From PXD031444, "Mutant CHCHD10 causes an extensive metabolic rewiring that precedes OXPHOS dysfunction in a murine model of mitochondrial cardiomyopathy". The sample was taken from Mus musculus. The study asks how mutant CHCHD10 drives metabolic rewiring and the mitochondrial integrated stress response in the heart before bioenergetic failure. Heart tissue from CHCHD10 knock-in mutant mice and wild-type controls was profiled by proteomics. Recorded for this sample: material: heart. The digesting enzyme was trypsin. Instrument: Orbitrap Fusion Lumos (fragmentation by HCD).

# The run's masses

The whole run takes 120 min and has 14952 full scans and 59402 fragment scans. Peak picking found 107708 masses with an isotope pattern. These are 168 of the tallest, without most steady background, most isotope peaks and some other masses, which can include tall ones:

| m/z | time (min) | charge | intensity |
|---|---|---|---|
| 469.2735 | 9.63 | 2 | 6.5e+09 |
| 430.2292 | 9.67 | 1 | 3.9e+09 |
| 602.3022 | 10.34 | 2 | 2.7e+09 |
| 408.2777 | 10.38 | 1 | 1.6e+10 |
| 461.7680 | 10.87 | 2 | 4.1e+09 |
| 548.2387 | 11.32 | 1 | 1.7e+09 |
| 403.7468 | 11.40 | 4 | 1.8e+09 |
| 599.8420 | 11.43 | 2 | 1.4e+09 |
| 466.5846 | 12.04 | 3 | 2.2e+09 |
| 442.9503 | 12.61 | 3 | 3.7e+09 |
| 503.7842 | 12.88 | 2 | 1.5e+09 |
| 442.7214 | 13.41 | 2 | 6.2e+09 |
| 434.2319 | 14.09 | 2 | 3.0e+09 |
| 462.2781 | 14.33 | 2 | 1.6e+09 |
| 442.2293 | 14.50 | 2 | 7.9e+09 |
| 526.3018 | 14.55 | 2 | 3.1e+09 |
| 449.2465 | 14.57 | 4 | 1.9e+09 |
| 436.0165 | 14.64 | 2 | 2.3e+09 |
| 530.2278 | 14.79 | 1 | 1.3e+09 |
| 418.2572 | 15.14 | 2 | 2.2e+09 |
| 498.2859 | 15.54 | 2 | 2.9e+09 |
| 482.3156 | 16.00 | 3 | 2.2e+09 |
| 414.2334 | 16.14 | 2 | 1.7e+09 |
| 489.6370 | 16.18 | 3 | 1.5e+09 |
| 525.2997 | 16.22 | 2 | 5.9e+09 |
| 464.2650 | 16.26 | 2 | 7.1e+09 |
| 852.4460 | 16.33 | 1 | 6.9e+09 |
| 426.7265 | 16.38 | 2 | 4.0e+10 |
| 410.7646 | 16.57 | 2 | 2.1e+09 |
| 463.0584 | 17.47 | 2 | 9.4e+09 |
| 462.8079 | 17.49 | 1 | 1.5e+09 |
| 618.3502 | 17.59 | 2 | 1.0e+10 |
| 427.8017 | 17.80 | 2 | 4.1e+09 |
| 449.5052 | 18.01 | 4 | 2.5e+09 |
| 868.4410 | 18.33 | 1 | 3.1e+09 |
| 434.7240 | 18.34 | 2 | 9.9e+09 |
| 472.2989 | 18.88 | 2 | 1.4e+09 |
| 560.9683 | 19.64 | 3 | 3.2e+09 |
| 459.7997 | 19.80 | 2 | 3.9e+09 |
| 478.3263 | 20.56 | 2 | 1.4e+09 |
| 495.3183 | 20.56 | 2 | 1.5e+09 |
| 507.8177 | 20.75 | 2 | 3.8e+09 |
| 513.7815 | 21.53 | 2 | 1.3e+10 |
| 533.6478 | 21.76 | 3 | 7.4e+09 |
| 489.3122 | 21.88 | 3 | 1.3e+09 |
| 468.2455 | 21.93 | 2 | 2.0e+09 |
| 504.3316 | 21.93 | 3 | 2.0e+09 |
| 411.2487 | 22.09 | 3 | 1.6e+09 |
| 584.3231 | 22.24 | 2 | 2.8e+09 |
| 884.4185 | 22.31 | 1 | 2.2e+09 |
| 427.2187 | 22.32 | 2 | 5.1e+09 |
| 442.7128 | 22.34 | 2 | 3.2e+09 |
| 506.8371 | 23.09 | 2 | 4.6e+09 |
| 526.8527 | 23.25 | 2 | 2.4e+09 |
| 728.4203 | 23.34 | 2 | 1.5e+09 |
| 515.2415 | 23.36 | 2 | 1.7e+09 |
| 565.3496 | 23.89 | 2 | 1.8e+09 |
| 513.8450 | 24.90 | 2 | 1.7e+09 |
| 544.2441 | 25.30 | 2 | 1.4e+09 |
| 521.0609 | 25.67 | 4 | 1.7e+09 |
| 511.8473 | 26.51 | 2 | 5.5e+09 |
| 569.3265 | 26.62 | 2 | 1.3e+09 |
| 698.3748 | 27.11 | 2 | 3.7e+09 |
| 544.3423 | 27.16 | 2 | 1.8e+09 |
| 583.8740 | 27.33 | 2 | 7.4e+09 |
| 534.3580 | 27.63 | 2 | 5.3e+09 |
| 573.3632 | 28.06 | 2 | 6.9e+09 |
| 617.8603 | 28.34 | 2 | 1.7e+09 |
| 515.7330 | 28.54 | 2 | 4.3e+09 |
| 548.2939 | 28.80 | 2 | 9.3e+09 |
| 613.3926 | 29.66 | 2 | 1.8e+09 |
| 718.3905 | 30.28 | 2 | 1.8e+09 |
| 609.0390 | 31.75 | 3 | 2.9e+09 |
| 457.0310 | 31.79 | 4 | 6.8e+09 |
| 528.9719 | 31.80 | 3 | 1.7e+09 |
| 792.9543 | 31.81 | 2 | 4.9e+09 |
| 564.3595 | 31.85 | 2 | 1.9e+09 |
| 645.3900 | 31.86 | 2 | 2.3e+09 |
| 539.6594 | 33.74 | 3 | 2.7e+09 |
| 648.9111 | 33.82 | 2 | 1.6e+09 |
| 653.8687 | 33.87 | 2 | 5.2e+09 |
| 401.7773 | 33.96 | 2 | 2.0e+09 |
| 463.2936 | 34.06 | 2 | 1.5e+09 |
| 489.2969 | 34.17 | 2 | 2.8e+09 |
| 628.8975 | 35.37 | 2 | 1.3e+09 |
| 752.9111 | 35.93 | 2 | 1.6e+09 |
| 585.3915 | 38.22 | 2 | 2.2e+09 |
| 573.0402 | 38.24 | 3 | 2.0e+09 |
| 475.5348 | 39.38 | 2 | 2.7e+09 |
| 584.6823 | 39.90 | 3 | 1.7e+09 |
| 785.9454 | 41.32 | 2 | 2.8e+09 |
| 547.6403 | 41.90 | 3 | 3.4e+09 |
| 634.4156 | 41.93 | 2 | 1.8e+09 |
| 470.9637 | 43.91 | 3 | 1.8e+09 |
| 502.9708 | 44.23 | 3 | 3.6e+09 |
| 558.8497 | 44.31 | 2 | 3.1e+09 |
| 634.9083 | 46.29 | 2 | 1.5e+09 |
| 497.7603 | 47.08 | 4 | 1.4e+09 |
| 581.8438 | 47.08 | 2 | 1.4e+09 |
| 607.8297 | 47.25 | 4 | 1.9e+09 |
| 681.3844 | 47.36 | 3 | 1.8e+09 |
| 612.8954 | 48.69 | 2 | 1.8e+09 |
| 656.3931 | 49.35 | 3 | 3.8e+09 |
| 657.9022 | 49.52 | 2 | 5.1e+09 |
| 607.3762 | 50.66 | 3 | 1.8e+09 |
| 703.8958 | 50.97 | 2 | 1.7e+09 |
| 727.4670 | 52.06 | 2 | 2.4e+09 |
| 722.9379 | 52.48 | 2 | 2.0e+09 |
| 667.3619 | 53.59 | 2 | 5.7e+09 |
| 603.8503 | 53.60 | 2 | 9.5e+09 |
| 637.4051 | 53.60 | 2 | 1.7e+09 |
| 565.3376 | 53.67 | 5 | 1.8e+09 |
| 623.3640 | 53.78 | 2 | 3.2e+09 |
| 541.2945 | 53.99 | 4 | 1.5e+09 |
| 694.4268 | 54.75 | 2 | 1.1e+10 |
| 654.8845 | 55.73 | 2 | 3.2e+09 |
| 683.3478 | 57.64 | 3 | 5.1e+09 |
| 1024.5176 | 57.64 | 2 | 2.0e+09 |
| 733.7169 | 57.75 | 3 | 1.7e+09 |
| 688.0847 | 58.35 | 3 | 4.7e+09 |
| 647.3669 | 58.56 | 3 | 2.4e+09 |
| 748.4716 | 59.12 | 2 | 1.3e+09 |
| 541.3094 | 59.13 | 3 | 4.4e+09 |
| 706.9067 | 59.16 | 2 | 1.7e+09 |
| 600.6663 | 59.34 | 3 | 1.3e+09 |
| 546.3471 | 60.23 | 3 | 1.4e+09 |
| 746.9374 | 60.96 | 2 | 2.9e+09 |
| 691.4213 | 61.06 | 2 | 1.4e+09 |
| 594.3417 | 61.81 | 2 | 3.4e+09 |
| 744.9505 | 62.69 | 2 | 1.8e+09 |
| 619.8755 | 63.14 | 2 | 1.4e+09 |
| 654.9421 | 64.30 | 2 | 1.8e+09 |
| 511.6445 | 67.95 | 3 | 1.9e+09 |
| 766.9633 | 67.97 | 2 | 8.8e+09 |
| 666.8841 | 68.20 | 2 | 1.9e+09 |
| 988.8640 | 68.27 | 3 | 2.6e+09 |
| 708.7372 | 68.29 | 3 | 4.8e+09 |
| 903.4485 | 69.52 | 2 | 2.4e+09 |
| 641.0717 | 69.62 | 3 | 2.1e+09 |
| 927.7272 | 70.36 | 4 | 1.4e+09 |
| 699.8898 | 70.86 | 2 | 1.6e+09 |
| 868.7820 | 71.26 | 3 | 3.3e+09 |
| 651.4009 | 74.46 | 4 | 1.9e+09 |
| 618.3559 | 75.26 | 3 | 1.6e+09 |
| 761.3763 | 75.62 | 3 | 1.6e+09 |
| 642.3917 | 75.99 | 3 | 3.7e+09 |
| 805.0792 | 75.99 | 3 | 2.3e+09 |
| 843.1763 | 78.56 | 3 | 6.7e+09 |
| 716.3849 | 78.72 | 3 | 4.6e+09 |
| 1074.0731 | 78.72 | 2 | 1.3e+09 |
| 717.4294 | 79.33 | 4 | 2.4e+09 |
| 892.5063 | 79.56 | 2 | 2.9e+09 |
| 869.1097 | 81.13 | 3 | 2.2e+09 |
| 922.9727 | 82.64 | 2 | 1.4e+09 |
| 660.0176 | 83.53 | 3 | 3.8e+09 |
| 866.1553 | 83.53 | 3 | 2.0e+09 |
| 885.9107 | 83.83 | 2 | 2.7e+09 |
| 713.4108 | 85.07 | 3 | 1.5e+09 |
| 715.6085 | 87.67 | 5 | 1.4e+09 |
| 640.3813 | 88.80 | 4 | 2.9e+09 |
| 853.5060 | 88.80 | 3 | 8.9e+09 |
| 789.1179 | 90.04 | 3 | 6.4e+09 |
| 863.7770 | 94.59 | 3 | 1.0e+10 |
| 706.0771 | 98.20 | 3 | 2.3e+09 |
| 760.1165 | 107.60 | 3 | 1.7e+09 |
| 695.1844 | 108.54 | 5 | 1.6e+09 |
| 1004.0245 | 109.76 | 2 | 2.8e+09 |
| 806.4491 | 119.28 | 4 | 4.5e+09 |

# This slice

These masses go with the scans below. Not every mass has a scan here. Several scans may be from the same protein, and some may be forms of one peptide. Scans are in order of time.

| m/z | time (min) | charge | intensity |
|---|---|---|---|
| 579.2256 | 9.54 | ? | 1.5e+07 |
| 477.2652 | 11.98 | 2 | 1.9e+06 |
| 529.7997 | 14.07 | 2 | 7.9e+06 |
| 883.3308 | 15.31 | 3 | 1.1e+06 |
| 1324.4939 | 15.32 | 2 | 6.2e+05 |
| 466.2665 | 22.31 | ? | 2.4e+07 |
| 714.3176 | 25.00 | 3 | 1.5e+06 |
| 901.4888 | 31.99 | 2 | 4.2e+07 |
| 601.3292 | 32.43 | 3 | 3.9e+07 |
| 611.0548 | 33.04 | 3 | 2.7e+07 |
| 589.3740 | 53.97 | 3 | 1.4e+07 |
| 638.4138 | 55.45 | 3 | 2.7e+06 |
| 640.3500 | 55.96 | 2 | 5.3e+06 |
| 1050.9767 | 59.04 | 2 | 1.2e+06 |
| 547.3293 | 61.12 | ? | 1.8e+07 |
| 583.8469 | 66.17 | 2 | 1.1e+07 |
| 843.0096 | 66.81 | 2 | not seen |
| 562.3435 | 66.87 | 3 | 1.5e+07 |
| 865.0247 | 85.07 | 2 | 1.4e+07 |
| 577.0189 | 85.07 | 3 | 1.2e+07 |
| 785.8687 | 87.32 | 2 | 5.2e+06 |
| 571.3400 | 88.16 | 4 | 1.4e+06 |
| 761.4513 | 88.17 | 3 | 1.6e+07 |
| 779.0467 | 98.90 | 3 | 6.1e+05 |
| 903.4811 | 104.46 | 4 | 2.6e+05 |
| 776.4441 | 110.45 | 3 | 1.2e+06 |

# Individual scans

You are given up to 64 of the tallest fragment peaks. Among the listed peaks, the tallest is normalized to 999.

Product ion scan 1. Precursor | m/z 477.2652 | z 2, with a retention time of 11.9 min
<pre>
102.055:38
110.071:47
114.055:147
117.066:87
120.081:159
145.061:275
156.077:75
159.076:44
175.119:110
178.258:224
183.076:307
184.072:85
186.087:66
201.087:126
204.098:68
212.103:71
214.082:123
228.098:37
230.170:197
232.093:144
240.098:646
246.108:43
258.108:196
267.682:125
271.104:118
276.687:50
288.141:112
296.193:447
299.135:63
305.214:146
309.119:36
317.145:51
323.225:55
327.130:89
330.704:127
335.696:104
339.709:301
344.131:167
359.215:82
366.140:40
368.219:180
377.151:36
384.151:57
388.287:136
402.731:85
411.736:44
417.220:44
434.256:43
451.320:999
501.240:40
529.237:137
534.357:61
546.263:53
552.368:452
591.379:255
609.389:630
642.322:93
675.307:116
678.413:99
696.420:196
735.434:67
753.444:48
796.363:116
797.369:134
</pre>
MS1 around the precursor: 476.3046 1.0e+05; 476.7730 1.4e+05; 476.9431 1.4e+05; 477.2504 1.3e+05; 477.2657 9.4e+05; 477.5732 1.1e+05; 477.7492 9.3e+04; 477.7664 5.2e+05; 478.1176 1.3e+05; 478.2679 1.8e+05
Fragment annotation: 451.32 y1 +K[+304.2071]; 552.37 y2 +T; 609.39 y3 +G; 696.42 y4 +S; 753.44 y5 +G; 114.06 b1 +[+42.0106]-A; 201.09 b2 +S; 258.11 b3 +G; 534.36 y2-H2O; 591.38 y3-H2O; 678.41 y4-H2O; 339.71 y4-H2O²⁺; 735.43 y5-H2O; 368.22 y5-H2O²⁺; 411.74 y6-H2O²⁺; 183.08 b2-H2O; 240.10 b3-H2O; 327.13 b4-H2O; 384.15 b5-H2O; 117.07 internal SG-CO; 145.06 internal SG; 159.08 internal GT; 214.08 internal SGS-H2O; 228.10 internal SGT-H2O; 232.09 internal SGS; 246.11 internal SGT; 305.21 cleaved tag
Match: [+42.0106]-ASGSGTK[+304.2071] [almost certain, 99%]

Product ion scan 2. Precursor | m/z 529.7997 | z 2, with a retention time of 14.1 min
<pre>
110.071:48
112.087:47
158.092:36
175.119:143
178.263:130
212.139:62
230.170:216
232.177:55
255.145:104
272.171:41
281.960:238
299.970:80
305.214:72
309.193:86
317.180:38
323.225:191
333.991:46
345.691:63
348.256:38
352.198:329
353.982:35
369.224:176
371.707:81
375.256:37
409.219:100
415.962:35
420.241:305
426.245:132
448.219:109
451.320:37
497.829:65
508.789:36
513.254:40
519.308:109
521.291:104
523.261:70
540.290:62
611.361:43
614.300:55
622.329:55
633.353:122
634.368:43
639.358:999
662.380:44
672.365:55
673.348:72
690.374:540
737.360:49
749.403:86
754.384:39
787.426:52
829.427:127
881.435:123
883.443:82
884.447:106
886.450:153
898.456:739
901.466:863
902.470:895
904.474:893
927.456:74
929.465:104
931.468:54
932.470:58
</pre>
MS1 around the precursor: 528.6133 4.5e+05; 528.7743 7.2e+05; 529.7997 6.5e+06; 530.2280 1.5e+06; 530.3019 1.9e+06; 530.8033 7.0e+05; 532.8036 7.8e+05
Fragment annotation: 175.12 y1 +R; 272.17 y2 +P; 369.22 y3 +P; 426.25 y4 +G; 540.29 y5 +N; 639.36 y6 +V; 420.24 b1 +[+304.2071]-D; 519.31 b2 +V; 633.35 b3 +N; 690.37 b4 +G; 787.43 b5 +P; 158.09 y1-NH3; 255.15 y2-NH3; 352.20 y3-NH3; 409.22 y4-NH3; 523.26 y5-NH3; 622.33 y6-NH3; 672.37 b4-H2O; 673.35 b4-NH3; 662.38 a4; 521.29 precursor-NH3²⁺; 112.09 Imm-R-NH3; 305.21 cleaved tag
Match: [+304.2071]-DVNGPPR [almost certain, 99%]

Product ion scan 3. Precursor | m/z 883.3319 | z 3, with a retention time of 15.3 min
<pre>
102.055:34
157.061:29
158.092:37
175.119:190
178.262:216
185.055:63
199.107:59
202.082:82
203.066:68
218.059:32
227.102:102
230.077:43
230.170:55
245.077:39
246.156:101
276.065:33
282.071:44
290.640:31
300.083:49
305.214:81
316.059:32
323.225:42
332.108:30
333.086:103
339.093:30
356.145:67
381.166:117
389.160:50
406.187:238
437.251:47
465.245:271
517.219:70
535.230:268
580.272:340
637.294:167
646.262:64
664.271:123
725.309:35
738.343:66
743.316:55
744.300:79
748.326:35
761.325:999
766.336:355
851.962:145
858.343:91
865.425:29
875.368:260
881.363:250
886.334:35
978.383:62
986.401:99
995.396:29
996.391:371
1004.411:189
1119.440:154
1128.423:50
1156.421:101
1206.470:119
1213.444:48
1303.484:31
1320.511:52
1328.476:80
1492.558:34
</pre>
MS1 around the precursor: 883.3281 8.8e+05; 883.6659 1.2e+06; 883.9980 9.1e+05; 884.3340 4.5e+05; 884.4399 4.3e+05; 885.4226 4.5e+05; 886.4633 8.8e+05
Fragment annotation: 175.12 y1 +R; 246.16 y2 +A; 406.19 y3 +C[+57.0215]; 535.23 y4 +E; 664.27 y5 +E; 761.33 y6 +P; 381.17 y6²⁺; 875.37 y7 +N; 1004.41 y8 +E; 1119.44 y9 +D; 1206.47 y10 +S; 1320.51 y11 +N; 1492.56 y13 +GD; 465.25 b1 +[+304.2071]-C[+57.0215]; 580.27 b2 +D; 637.29 b3 +G; 766.34 b4 +E; 881.36 b5 +D; 996.39 b6 +D; 1156.42 b7 +C[+57.0215]; 1213.44 b8 +G; 1328.48 b9 +D; 158.09 y1-NH3; 389.16 y3-NH3; 517.22 y4-H2O; 646.26 y5-H2O; 743.32 y6-H2O; 744.30 y6-NH3; 858.34 y7-NH3; 986.40 y8-H2O; 1303.48 y11-NH3; 748.33 b4-H2O; 978.38 b6-H2O; 437.25 a1; 738.34 a4; 1128.42 a7; 185.06 internal SD-H2O; 199.11 internal PE-CO; 202.08 internal NS; 203.07 internal SD; 218.06 internal C[+57.0215]G; 227.10 internal PE; 230.08 internal DN; 245.08 internal ED; 276.07 internal DC[+57.0215]; 332.11 internal SDE; 333.09 internal DC[+57.0215]G; 356.15 internal PEE; 102.06 Imm-E; 305.21 cleaved tag
Match: [+304.2071]-C[+57.0215]DGEDDC[+57.0215]GDNSDENPEEC[+57.0215]AR [almost certain, 99%]

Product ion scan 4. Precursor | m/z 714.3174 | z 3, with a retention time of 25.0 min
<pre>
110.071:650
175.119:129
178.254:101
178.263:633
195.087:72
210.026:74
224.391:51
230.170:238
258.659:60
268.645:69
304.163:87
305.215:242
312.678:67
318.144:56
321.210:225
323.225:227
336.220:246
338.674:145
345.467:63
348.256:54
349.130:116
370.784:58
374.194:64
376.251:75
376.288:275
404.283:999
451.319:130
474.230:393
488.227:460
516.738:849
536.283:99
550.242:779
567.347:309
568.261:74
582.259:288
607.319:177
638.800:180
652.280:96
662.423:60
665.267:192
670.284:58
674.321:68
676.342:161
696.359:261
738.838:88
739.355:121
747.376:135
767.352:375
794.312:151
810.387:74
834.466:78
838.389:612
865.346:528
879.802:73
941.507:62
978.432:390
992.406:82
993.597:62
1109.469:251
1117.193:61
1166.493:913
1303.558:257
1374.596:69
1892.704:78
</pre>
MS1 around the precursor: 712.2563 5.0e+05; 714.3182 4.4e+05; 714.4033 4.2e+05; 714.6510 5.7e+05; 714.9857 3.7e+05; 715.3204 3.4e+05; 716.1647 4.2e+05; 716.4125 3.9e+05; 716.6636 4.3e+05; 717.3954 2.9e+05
Fragment annotation: 175.12 y1 +R; 550.24 y5; 665.27 y6 +D; 794.31 y7 +E; 865.35 y8 +A; 978.43 y9 +L; 1109.47 y10 +M; 1166.49 y11 +G; 1303.56 y12 +H; 652.28 y12²⁺; 1374.60 y13 +A; 376.25 b1 +[+304.2071]-A; 536.28 b2 +C[+57.0215]; 607.32 b3 +A; 767.35 b4 +C[+57.0215]; 838.39 b5 +A; 488.23 b6²⁺ +H; 516.74 b7²⁺ +G; 582.26 b8²⁺ +M; 638.80 b9²⁺ +L; 674.32 b10²⁺ +A; 738.84 b11²⁺ +E; 348.26 a1; 739.36 a4; 810.39 a5; 195.09 internal HG; 110.07 Imm-H; 305.22 cleaved tag
Match: [+304.2071]-AC[+57.0215]AC[+57.0215]AHGMLAEDGASC[+57.0215]R [almost certain, 99%]

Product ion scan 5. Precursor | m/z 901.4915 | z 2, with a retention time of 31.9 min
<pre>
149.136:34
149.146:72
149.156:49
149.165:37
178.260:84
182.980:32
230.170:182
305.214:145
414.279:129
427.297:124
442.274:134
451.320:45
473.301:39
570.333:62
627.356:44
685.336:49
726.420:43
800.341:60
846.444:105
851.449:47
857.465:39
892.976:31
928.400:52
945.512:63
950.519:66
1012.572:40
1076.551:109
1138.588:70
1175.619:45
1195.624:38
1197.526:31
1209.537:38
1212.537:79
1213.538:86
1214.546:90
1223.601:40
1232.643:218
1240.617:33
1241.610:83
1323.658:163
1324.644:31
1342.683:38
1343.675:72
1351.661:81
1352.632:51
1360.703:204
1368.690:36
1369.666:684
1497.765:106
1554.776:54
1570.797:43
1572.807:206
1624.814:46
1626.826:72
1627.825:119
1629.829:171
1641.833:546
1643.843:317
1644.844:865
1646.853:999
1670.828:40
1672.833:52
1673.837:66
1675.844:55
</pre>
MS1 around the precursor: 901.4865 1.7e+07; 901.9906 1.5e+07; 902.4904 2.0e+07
Fragment annotation: 451.32 y1 +K[+304.2071]; 1076.55 y6; 1232.64 y7 +R; 1360.70 y8 +Q; 442.27 b1 +[+304.2071]-H; 570.33 b2 +Q; 726.42 b3 +R; 1351.66 b8; 1342.68 y8-H2O; 1343.68 y8-NH3; 414.28 a1; 892.98 precursor-NH3²⁺; 305.21 cleaved tag
Match: [+304.2071]-HQRTHEEEK[+304.2071] [highly likely, 90%]

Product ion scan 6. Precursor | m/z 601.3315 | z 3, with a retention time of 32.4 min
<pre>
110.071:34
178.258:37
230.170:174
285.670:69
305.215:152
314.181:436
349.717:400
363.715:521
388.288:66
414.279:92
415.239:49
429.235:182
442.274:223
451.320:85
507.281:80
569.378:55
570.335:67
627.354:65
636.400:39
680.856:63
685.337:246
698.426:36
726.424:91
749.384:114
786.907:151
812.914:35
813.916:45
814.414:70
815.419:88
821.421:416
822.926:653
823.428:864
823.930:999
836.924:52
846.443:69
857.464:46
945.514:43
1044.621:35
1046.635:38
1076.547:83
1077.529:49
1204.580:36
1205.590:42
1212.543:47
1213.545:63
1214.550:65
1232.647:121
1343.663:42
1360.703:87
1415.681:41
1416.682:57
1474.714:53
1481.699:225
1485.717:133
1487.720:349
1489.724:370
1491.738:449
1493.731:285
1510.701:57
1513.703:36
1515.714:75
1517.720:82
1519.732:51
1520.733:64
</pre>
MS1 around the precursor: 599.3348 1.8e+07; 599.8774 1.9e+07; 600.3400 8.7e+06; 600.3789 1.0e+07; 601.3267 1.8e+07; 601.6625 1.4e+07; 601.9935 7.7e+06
Same neutral mass as scan 5, in a different charge state and at about the same time. Shared peaks include that scan's b1, b2, b3, y1, y6, y7 and y8.
Fragment annotation: 451.32 y1 +K[+304.2071]; 1076.55 y6; 1232.65 y7 +R; 1360.70 y8 +Q; 680.86 y8²⁺; 442.27 b1 +[+304.2071]-H; 570.34 b2 +Q; 285.67 b2²⁺; 726.42 b3 +R; 363.72 b3²⁺; 821.42 y4-NH3; 1343.66 y8-NH3; 1205.59 b7-NH3; 414.28 a1; 698.43 a3; 110.07 Imm-H; 305.22 cleaved tag
Match: [+304.2071]-HQRTHEEEK[+304.2071] [highly likely, 85%]

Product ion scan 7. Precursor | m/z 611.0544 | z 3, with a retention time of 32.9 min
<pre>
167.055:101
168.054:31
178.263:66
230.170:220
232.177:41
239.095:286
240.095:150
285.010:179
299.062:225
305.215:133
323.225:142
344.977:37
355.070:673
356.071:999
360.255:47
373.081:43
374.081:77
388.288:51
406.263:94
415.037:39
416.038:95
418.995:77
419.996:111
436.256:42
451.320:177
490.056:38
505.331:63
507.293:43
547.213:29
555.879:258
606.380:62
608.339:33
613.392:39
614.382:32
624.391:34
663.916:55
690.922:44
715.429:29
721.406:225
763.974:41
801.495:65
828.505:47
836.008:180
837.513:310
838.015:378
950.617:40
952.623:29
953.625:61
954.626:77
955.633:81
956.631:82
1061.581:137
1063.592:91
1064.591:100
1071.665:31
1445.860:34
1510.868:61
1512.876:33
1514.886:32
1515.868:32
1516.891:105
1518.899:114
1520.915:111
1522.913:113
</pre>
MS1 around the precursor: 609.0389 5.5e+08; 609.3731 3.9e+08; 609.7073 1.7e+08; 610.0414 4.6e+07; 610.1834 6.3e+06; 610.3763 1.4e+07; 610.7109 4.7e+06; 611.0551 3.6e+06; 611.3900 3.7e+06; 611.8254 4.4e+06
Fragment annotation: 451.32 y1 +K[+304.2071]; 555.88 y4²⁺ +QVK[+304.2071]; 613.39 y5²⁺ +D; 606.38 b3 +[+304.2071]-STL; 721.41 b4 +D; 690.92 b7²⁺ +QVK[+304.2071]; 305.22 cleaved tag
Match: [+304.2071]-STLDQVK[+304.2071]K[+304.2071] [less likely, 30%]

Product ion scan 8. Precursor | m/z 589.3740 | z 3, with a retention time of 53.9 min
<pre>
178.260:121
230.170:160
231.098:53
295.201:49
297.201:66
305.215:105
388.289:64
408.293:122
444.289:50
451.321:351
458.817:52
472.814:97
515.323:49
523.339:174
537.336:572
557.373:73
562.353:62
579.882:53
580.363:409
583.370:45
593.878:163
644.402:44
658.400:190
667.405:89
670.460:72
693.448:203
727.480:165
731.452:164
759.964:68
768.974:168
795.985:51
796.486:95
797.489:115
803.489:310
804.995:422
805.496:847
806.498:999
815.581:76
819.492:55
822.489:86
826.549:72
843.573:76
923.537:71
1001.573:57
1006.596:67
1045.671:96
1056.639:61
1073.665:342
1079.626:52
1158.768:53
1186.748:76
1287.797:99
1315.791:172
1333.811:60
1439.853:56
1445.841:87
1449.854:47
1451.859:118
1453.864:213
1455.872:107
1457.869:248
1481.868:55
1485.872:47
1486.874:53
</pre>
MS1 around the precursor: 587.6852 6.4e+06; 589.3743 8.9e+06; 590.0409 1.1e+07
Fragment annotation: 451.32 y1 +K[+304.2071]; 580.36 y2 +E; 693.45 y3 +I; 822.49 y4 +E; 923.54 y5 +T; 1079.63 y7 +GV; 843.57 b5; 472.81 b6²⁺ +T; 1073.67 b7 +E; 537.34 b7²⁺; 1186.75 b8 +I; 593.88 b8²⁺; 1315.79 b9 +E; 658.40 b9²⁺; 562.35 y2-H2O; 644.40 y9-H2O²⁺; 557.37 b2-NH3; 670.46 b3-NH3; 727.48 b4-NH3; 826.55 b5-NH3; 1056.64 b7-NH3; 815.58 a5; 1045.67 a7; 1287.80 a9; 583.37 precursor-H2O³⁺; 305.22 cleaved tag
Match: [+304.2071]-RLIGVTEIEK[+304.2071] [almost certain, 99%]

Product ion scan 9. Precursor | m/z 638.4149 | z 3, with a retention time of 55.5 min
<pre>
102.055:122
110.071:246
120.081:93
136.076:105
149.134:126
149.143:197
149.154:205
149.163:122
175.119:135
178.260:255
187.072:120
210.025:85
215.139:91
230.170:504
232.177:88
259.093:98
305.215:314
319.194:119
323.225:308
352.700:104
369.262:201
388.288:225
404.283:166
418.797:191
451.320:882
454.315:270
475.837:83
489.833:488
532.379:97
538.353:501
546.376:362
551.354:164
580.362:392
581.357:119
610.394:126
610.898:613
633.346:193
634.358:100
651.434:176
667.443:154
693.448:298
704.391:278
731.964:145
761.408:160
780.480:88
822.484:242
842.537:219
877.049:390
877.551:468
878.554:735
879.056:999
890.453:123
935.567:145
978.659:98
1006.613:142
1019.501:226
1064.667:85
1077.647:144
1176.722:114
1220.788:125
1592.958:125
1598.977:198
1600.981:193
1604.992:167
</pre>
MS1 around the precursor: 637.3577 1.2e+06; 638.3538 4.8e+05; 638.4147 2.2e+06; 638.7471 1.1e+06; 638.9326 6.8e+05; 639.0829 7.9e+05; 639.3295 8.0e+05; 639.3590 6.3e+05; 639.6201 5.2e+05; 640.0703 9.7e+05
Fragment annotation: 451.32 y1 +K[+304.2071]; 580.36 y2 +E; 693.45 y3 +I; 822.48 y4 +E; 935.57 y5 +L; 1006.61 y6 +A; 1077.65 y7 +A; 1176.72 y8 +V; 369.26 b1²⁺ +[+304.2071]-K[+304.2071]; 418.80 b2²⁺ +V; 454.32 b3²⁺ +A; 978.66 b4 +A; 489.83 b4²⁺; 546.38 b5²⁺ +L; 1220.79 b6 +E; 610.90 b6²⁺; 667.44 b7²⁺ +I; 731.96 b8²⁺ +E; 102.06 Imm-E; 305.22 cleaved tag
Match: [+304.2071]-K[+304.2071]VAALEIEK[+304.2071] [almost certain, 99%]

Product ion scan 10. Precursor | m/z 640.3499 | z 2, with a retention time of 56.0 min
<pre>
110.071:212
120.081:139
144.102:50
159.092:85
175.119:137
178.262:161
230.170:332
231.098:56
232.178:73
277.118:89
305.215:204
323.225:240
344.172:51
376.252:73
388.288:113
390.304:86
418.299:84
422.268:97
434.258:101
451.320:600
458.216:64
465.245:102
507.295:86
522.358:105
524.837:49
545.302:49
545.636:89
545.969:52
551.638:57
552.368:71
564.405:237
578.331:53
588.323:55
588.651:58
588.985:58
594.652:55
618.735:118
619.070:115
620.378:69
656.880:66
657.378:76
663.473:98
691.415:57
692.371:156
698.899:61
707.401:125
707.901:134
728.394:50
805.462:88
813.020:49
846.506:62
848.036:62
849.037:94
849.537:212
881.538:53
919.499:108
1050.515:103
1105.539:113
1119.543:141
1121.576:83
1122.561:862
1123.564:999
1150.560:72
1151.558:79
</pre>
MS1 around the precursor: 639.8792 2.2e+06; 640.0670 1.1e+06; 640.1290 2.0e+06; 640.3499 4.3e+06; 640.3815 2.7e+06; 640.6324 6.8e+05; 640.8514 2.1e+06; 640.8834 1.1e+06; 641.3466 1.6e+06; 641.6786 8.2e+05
Fragment annotation: 175.12 y1 +R; 588.32 y4 +INW; 465.25 b1 +[+304.2071]-C[+57.0215]; 578.33 b2 +I; 692.37 b3 +N; 805.46 b4 +I; 919.50 b5 +N; 344.17 y2-NH3; 458.22 y3-NH3; 159.09 Imm-W; 305.22 cleaved tag
Match: [+304.2071]-C[+57.0215]ININWR [highly likely, 90%]

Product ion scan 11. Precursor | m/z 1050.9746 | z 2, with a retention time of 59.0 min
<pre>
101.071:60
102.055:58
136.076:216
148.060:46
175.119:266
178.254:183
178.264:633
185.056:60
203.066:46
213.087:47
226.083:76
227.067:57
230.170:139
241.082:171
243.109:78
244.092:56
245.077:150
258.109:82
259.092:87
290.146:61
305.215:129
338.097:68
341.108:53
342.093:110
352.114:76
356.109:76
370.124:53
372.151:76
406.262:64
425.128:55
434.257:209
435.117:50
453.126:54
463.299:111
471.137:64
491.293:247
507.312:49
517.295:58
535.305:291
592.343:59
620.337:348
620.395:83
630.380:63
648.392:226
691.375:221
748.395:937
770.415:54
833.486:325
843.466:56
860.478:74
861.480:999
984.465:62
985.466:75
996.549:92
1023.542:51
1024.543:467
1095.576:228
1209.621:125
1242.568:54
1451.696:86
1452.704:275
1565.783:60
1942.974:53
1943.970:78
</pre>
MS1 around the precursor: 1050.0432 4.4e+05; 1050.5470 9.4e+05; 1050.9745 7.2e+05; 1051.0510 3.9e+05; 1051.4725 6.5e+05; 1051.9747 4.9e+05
Fragment annotation: 148.06 y1 +E; 491.29 b1 +[+304.2071]-W; 620.34 b2 +E; 691.38 b3 +A; 748.40 b4 +G; 861.48 b5 +I; 1024.54 b6 +Y; 1095.58 b7 +A; 1209.62 b8 +N; 244.09 y2-H2O; 245.08 y2-NH3; 843.47 b5-H2O; 463.30 a1; 592.34 a2; 833.49 a5; 996.55 a6; 241.08 internal EE-H2O; 243.11 internal NQ; 258.11 internal QE; 259.09 internal EE; 372.15 internal NQE; 101.07 Imm-Q; 102.06 Imm-E; 136.08 Imm-Y; 305.22 cleaved tag
Match: [+304.2071]-WEAGIYANQEEEDNE [almost certain, 99%]

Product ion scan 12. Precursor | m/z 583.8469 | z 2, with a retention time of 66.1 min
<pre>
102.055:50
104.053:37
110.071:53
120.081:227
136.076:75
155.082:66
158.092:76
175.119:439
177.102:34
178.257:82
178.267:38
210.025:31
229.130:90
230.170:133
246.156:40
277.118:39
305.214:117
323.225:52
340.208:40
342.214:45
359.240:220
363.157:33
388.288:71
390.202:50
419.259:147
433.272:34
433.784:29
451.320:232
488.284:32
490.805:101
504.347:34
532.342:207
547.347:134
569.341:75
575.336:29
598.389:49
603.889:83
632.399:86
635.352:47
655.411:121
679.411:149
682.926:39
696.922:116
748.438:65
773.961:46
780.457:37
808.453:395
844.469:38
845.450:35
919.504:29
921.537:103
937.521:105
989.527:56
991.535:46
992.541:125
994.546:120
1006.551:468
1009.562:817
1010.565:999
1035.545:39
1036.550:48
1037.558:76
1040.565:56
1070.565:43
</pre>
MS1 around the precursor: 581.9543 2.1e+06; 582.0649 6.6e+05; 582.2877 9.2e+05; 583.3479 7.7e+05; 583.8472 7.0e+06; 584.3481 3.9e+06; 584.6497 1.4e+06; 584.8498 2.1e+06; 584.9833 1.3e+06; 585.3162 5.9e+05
Fragment annotation: 175.12 y1 +R; 246.16 y2 +A; 359.24 y3 +L; 488.28 y4 +E; 635.35 y5 +F; 748.44 y6 +L; 419.26 b1 +[+304.2071]-N; 532.34 b2 +L; 679.41 b3 +F; 808.45 b4 +E; 921.54 b5 +L; 158.09 y1-NH3; 229.13 y2-NH3; 342.21 y3-NH3; 504.35 a2; 780.46 a4; 575.34 precursor-NH3²⁺; 390.20 internal LFE; 102.06 Imm-E; 120.08 Imm-F; 305.21 cleaved tag
Match: [+304.2071]-NLFELAR [almost certain, 99%]

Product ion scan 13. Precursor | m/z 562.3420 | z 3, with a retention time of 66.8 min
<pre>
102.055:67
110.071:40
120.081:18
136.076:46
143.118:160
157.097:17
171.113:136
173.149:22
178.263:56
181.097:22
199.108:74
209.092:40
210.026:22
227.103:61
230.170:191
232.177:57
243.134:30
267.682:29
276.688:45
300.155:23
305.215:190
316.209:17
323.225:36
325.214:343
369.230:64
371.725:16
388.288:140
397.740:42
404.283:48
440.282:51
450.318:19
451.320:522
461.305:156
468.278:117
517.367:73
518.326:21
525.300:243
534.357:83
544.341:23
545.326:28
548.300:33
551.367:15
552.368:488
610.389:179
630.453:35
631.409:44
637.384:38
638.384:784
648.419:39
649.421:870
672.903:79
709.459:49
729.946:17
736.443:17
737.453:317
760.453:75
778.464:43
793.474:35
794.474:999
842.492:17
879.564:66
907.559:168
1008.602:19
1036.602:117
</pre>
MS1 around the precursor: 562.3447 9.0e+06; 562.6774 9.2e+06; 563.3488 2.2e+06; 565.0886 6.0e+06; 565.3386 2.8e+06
Fragment annotation: 451.32 y1 +K[+304.2071]; 552.37 y2 +T; 276.69 y2²⁺; 649.42 y3 +P; 325.21 y3²⁺; 778.46 y4 +E; 468.28 b1 +[+304.2071]-Y; 525.30 b2 +G; 638.38 b3 +L; 737.45 b4 +V; 794.47 b5 +G; 907.56 b6 +L; 1036.60 b7 +E; 534.36 y2-H2O; 267.68 y2-H2O²⁺; 631.41 y3-H2O; 316.21 y3-H2O²⁺; 760.45 y4-H2O; 440.28 a1; 610.39 a3; 709.46 a4; 879.56 a6; 1008.60 a7; 143.12 internal GL-CO; 157.10 internal VG; 171.11 internal GL; 181.10 internal PT-H2O; 199.11 internal PT; 209.09 internal EP-H2O; 227.10 internal EP; 243.13 internal LE; 300.16 internal GLE; 102.06 Imm-E; 136.08 Imm-Y; 305.22 cleaved tag
Match: [+304.2071]-YGLVGLEPTK[+304.2071] [almost certain, 99%]

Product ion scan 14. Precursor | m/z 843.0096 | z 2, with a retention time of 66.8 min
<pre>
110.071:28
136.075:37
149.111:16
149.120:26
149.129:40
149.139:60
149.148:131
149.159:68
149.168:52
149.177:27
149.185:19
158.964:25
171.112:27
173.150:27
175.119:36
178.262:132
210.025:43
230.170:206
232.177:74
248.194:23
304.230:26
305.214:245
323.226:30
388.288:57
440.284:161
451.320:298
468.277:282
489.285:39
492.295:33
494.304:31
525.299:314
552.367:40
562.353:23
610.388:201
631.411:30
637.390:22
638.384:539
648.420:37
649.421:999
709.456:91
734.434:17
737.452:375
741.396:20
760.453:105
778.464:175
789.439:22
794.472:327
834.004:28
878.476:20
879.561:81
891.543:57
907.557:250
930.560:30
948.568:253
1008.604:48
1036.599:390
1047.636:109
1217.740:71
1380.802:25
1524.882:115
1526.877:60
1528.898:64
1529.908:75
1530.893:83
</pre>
Same neutral mass as scan 13, in a different charge state and at about the same time. Shared peaks include scan 13's b4, b5, b6, b7, y1, y2, y3 and y4.
Fragment annotation: 451.32 y1 +K[+304.2071]; 552.37 y2 +T; 649.42 y3 +P; 778.46 y4 +E; 891.54 y5 +L; 948.57 y6 +G; 1047.64 y7 +V; 1217.74 y9 +GL; 468.28 b1 +[+304.2071]-Y; 525.30 b2 +G; 638.38 b3 +L; 737.45 b4 +V; 794.47 b5 +G; 907.56 b6 +L; 1036.60 b7 +E; 631.41 y3-H2O; 760.45 y4-H2O; 930.56 y6-H2O; 440.28 a1; 610.39 a3; 709.46 a4; 879.56 a6; 1008.60 a7; 834.00 precursor-H2O²⁺; 171.11 internal GL; 136.08 Imm-Y; 305.21 cleaved tag
Match: [+304.2071]-YGLVGLEPTK[+304.2071] [almost certain, 99%]

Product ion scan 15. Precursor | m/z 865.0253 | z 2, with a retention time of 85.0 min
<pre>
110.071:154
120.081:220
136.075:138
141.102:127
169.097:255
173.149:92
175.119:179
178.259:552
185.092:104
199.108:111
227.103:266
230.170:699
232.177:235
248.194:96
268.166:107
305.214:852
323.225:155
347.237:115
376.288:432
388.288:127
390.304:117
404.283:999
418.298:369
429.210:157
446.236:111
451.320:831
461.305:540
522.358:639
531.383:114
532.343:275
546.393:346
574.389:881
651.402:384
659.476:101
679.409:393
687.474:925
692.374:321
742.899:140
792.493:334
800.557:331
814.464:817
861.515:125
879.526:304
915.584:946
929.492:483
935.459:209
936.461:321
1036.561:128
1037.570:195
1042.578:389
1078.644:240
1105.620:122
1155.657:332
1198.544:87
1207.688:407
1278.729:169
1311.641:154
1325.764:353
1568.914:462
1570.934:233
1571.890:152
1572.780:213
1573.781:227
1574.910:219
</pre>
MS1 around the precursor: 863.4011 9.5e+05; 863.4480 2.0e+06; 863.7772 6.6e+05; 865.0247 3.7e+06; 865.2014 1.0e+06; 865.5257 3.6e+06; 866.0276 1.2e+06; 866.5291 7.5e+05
Fragment annotation: 451.32 y1 +K[+304.2071]; 522.36 y2 +A; 651.40 y3 +E; 814.46 y4 +Y; 929.49 y5 +D; 1042.58 y6 +L; 1155.66 y7 +L; 1325.76 y9 +GL; 404.28 b1 +[+304.2071]-V; 461.31 b2 +G; 574.39 b3 +L; 687.47 b4 +L; 800.56 b5 +L; 915.58 b6 +D; 1078.64 b7 +Y; 1207.69 b8 +E; 1278.73 b9 +A; 376.29 a1; 546.39 a3; 659.48 a4; 136.08 Imm-Y; 305.21 cleaved tag
Match: [+304.2071]-VGLLLDYEAK[+304.2071] [almost certain, 99%]

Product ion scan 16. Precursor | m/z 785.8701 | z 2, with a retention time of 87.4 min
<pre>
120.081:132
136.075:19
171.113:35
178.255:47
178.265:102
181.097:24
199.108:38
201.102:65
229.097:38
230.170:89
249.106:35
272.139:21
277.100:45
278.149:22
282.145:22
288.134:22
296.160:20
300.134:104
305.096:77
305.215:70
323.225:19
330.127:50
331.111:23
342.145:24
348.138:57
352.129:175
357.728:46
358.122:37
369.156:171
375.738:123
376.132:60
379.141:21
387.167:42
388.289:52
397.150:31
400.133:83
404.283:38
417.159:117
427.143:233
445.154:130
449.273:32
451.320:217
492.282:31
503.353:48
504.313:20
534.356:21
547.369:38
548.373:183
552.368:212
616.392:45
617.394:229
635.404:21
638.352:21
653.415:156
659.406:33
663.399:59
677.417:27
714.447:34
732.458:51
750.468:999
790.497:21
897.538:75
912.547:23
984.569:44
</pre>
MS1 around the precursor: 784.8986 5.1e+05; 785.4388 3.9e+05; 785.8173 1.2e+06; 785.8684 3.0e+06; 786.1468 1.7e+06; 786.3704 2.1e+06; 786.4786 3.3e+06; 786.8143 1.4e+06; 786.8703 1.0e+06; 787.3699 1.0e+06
Fragment annotation: no assignments
Match: unidentified
Some peaks fit a peptide that may have been co-isolated: [+304.2071]-VVNPPTLTQLQALEPK[+304.2071], 3+, precursor 786.14. Ions: 451.32 y1; 503.35 b2; 548.37 y2; 617.39 b3; 677.42 y3; 714.45 b4; 790.50 y4; 912.55 b6

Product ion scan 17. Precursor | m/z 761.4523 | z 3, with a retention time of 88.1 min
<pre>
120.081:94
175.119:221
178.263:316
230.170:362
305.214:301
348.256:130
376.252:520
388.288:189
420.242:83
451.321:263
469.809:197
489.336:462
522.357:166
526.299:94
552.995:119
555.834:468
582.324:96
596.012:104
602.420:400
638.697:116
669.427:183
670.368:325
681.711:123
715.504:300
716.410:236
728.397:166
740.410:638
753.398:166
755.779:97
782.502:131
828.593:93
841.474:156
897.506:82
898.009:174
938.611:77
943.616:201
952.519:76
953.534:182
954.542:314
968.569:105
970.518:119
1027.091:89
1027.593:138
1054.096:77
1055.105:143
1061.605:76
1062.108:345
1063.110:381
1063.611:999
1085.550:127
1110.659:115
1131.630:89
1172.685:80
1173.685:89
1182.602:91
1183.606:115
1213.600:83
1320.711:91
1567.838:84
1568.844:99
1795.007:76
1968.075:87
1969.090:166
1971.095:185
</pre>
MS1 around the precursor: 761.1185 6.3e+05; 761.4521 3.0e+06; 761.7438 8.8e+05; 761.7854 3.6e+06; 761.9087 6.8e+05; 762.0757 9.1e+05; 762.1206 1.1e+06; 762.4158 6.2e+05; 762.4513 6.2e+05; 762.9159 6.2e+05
Fragment annotation: 451.32 y1 +K[+304.2071]; 522.36 y2 +A; 669.43 y3 +F; 782.50 y4 +L; 938.61 y5 +R; 469.81 y5²⁺; 1110.66 y7 +GD; 555.83 y7²⁺; 670.37 y9²⁺ +ND; 1567.84 y11 +LD; 897.51 y13²⁺ +LI; 376.25 b1 +[+304.2071]-A; 489.34 b2 +I; 602.42 b3 +L; 715.50 b4 +I; 828.59 b5 +L; 943.62 b6 +D; 1172.69 b8 +ND; 348.26 a1; 755.78 precursor-NH3³⁺; 120.08 Imm-F; 305.21 cleaved tag; 898.01 y13²⁺ iso1; 1173.69 b8 iso1; 1568.84 y11 iso1
Match: [+304.2071]-AILILDNDGDRLFAK[+304.2071] [almost certain, 99%]

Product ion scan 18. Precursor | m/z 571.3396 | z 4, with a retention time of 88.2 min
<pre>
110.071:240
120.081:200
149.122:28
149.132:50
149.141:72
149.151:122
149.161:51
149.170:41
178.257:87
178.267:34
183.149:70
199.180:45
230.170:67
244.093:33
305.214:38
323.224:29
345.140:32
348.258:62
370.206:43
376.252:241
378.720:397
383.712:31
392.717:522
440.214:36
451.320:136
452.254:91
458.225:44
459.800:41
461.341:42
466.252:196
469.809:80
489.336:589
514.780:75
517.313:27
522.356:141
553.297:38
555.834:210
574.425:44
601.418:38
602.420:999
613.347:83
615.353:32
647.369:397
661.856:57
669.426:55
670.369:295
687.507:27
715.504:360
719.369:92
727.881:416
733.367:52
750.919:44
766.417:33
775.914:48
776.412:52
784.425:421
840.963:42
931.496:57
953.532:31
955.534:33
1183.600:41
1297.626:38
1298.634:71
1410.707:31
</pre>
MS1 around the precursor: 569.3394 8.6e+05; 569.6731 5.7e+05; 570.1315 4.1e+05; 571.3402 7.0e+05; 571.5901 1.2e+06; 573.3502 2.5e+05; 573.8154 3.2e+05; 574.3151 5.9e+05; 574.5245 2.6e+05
Same neutral mass as scan 17, at another charge and at about the same time. The peaks in common include that scan's b3, b4, y1, y2, y3, y5²⁺, y7²⁺ and y9²⁺.
Fragment annotation: 451.32 y1 +K[+304.2071]; 522.36 y2 +A; 669.43 y3 +F; 469.81 y5²⁺ +RL; 555.83 y7²⁺ +GD; 613.35 y8²⁺ +D; 670.37 y9²⁺ +N; 727.88 y10²⁺ +D; 784.43 y11²⁺ +L; 840.96 y12²⁺ +I; 376.25 b1 +[+304.2071]-A; 489.34 b2 +I; 602.42 b3 +L; 715.50 b4 +I; 750.92 b11²⁺; 661.86 y9-NH3²⁺; 719.37 y10-NH3²⁺; 775.91 y11-NH3²⁺; 348.26 a1; 461.34 a2; 574.43 a3; 687.51 a4; 120.08 Imm-F; 305.21 cleaved tag; 776.41 y11-NH3²⁺ iso1
Match: [+304.2071]-AILILDNDGDRLFAK[+304.2071] [almost certain, 99%]

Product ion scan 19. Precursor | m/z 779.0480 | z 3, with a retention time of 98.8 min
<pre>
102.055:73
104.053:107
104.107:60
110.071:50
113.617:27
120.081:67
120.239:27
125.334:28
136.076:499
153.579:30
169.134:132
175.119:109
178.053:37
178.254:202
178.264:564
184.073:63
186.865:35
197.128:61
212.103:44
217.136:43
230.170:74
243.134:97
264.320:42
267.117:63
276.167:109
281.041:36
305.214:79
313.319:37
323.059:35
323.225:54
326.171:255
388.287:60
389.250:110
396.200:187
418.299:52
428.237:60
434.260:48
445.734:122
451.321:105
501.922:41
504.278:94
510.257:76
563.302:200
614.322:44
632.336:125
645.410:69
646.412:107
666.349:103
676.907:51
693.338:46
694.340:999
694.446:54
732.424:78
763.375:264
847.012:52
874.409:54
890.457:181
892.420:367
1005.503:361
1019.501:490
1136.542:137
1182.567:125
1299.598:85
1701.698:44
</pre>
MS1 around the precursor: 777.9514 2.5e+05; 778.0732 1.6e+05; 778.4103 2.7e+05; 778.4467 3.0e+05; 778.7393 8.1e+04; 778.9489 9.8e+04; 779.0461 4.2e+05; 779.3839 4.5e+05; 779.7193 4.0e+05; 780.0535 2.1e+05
Fragment annotation: 175.12 y1 +R; 276.17 y2 +T; 389.25 y3 +I; 504.28 y4 +D; 632.34 y5 +Q; 763.38 y6 +M; 892.42 y7 +E; 1005.50 y8 +L; 434.26 b1 +[+304.2071]-E; 563.30 b2 +E; 694.34 b3 +M; 890.46 b5 +PV; 1019.50 b6 +E; 1182.57 b7 +Y; 614.32 y5-H2O; 874.41 y7-H2O; 666.35 a3; 169.13 internal PV-CO; 197.13 internal PV; 243.13 internal LE; 326.17 internal PVE; 102.06 Imm-E; 104.05 Imm-M; 136.08 Imm-Y; 305.21 cleaved tag
Match: [+304.2071]-EEMPVEYM[+15.9949]LEMQDITR picked at isotope +1 [highly likely, 90%]

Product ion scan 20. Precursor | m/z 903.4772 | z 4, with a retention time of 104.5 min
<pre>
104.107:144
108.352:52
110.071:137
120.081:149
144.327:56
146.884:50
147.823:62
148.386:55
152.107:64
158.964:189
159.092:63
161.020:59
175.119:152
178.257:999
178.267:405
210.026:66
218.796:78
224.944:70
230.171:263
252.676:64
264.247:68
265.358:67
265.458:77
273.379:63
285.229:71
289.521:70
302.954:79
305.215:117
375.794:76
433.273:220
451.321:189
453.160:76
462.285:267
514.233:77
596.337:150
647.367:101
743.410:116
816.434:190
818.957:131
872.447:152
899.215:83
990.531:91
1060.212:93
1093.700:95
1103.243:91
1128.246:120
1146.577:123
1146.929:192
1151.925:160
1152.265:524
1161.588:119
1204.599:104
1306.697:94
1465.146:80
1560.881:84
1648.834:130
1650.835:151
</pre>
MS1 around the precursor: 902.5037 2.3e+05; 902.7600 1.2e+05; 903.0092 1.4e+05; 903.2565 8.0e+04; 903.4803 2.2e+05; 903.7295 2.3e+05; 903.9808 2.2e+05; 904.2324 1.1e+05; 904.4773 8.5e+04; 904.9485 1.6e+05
Fragment annotation: 175.12 y1 +R; 462.29 y5²⁺; 816.43 y11²⁺; 1060.21 y21³⁺; 433.27 b1 +[+304.2071]-Q; 596.34 b2 +Y; 743.41 b3 +F; 872.45 b4 +E; 1204.60 b7 +QFG; 818.96 b8²⁺ +K[+304.2071]; 990.53 b11²⁺ +VED; 899.22 precursor-NH3⁴⁺; 120.08 Imm-F; 305.22 cleaved tag
Match: [+304.2071]-QYFEQFGK[+304.2071]VEDAMLMFDK[+304.2071]TTNR [highly likely, 90%]

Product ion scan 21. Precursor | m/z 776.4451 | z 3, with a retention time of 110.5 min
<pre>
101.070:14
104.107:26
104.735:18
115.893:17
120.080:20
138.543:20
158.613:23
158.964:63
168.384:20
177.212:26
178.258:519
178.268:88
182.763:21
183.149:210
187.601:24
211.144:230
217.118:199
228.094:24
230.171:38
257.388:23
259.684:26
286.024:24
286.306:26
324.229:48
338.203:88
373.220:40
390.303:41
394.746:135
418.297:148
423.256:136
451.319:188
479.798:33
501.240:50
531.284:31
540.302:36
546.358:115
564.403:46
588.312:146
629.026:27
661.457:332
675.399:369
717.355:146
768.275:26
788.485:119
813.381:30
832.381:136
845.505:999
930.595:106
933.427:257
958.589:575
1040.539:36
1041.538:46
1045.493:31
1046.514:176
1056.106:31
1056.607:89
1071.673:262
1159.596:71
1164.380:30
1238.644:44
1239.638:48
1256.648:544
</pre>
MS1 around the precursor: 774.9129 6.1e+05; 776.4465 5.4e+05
Fragment annotation: 217.12 y2 +PT; 373.22 y3 +R; 531.28 y5 +SA; 588.31 y6 +G; 717.36 y7 +E; 832.38 y8 +D; 933.43 y9 +T; 1046.51 y10 +L; 1159.60 y11 +L; 1256.65 y12 +P; 418.30 b1 +[+304.2071]-L; 546.36 b2 +Q; 675.40 b3 +E; 788.49 b4 +L; 845.51 b5 +G; 958.59 b6 +L; 1071.67 b7 +L; 1056.11 b17²⁺; 1238.64 y12-H2O; 390.30 a1; 930.60 a6; 183.15 internal LP-CO; 211.14 internal LP; 324.23 internal LLP; 540.30 internal PLLTD; 101.07 Imm-Q; 1239.64 y12-H2O iso1
Match: [+304.2071]-LQELGLLPLLTDEGSARPT [almost certain, 99%]

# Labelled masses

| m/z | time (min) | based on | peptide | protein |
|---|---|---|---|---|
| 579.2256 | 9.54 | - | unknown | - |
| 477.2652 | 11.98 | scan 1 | [+42.0106]-ASGSGTK[+304.2071] | Zmat2 |
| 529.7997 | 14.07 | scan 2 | [+304.2071]-DVNGPPR | Nherf2 |
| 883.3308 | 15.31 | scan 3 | [+304.2071]-C[+57.0215]DGEDDC[+57.0215]GDNSDENPEEC[+57.0215]AR | Lrp1 |
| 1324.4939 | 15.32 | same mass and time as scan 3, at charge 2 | [+304.2071]-C[+57.0215]DGEDDC[+57.0215]GDNSDENPEEC[+57.0215]AR | Lrp1 |
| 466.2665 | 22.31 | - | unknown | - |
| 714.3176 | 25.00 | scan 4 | [+304.2071]-AC[+57.0215]AC[+57.0215]AHGMLAEDGASC[+57.0215]R | Lrp1 |
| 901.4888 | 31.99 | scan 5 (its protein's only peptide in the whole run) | [+304.2071]-HQRTHEEEK[+304.2071] | Zscan25 (rests on one peptide) |
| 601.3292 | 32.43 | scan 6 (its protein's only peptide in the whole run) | [+304.2071]-HQRTHEEEK[+304.2071] | Zscan25 (rests on one peptide) |
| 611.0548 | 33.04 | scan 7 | [+304.2071]-STLDQVK[+304.2071]K[+304.2071] (only a guess) | Zmat2, if the peptide is right |
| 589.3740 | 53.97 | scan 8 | [+304.2071]-RLIGVTEIEK[+304.2071] | Agpat3 |
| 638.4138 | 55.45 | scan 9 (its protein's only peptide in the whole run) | [+304.2071]-K[+304.2071]VAALEIEK[+304.2071] | Vac14 (rests on one peptide) |
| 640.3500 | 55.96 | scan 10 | [+304.2071]-C[+57.0215]ININWR | Lrp1 |
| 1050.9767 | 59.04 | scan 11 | [+304.2071]-WEAGIYANQEEEDNE | Pakap |
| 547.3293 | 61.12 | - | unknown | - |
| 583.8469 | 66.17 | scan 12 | [+304.2071]-NLFELAR | Vps4a |
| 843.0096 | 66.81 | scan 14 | [+304.2071]-YGLVGLEPTK[+304.2071] | Spryd4 |
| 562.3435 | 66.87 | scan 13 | [+304.2071]-YGLVGLEPTK[+304.2071] | Spryd4 |
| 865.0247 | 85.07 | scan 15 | [+304.2071]-VGLLLDYEAK[+304.2071] | Spryd4 |
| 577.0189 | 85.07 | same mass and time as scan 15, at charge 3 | [+304.2071]-VGLLLDYEAK[+304.2071] | Spryd4 |
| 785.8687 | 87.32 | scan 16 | unknown | - |
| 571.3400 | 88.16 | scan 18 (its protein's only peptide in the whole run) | [+304.2071]-AILILDNDGDRLFAK[+304.2071] | Copz1 (rests on one peptide) |
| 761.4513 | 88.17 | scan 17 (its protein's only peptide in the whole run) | [+304.2071]-AILILDNDGDRLFAK[+304.2071] | Copz1 (rests on one peptide) |
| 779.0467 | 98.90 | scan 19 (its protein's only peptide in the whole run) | [+304.2071]-EEMPVEYM[+15.9949]LEMQDITR picked at isotope +1 | Hexa (rests on one peptide) |
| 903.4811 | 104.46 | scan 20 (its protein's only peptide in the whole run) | [+304.2071]-QYFEQFGK[+304.2071]VEDAMLMFDK[+304.2071]TTNR | Msi2 (rests on one peptide) |
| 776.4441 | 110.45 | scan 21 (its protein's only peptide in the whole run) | [+304.2071]-LQELGLLPLLTDEGSARPT | Smug1 (rests on one peptide) |

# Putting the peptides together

- Scans 3, 4 and 10: 3 peptides of Prolow-density lipoprotein receptor-related protein 1 (Lrp1, Q91ZX7). These scans cover residues 990-996, 2180-2196 and 3674-3693 of its 4545 residues.
- Scans 13, 14 and 15: 2 peptides of SPRY domain-containing protein 4 (Spryd4, Q91WK1). These scans cover residues 54-63 and 151-160 of its 207 residues.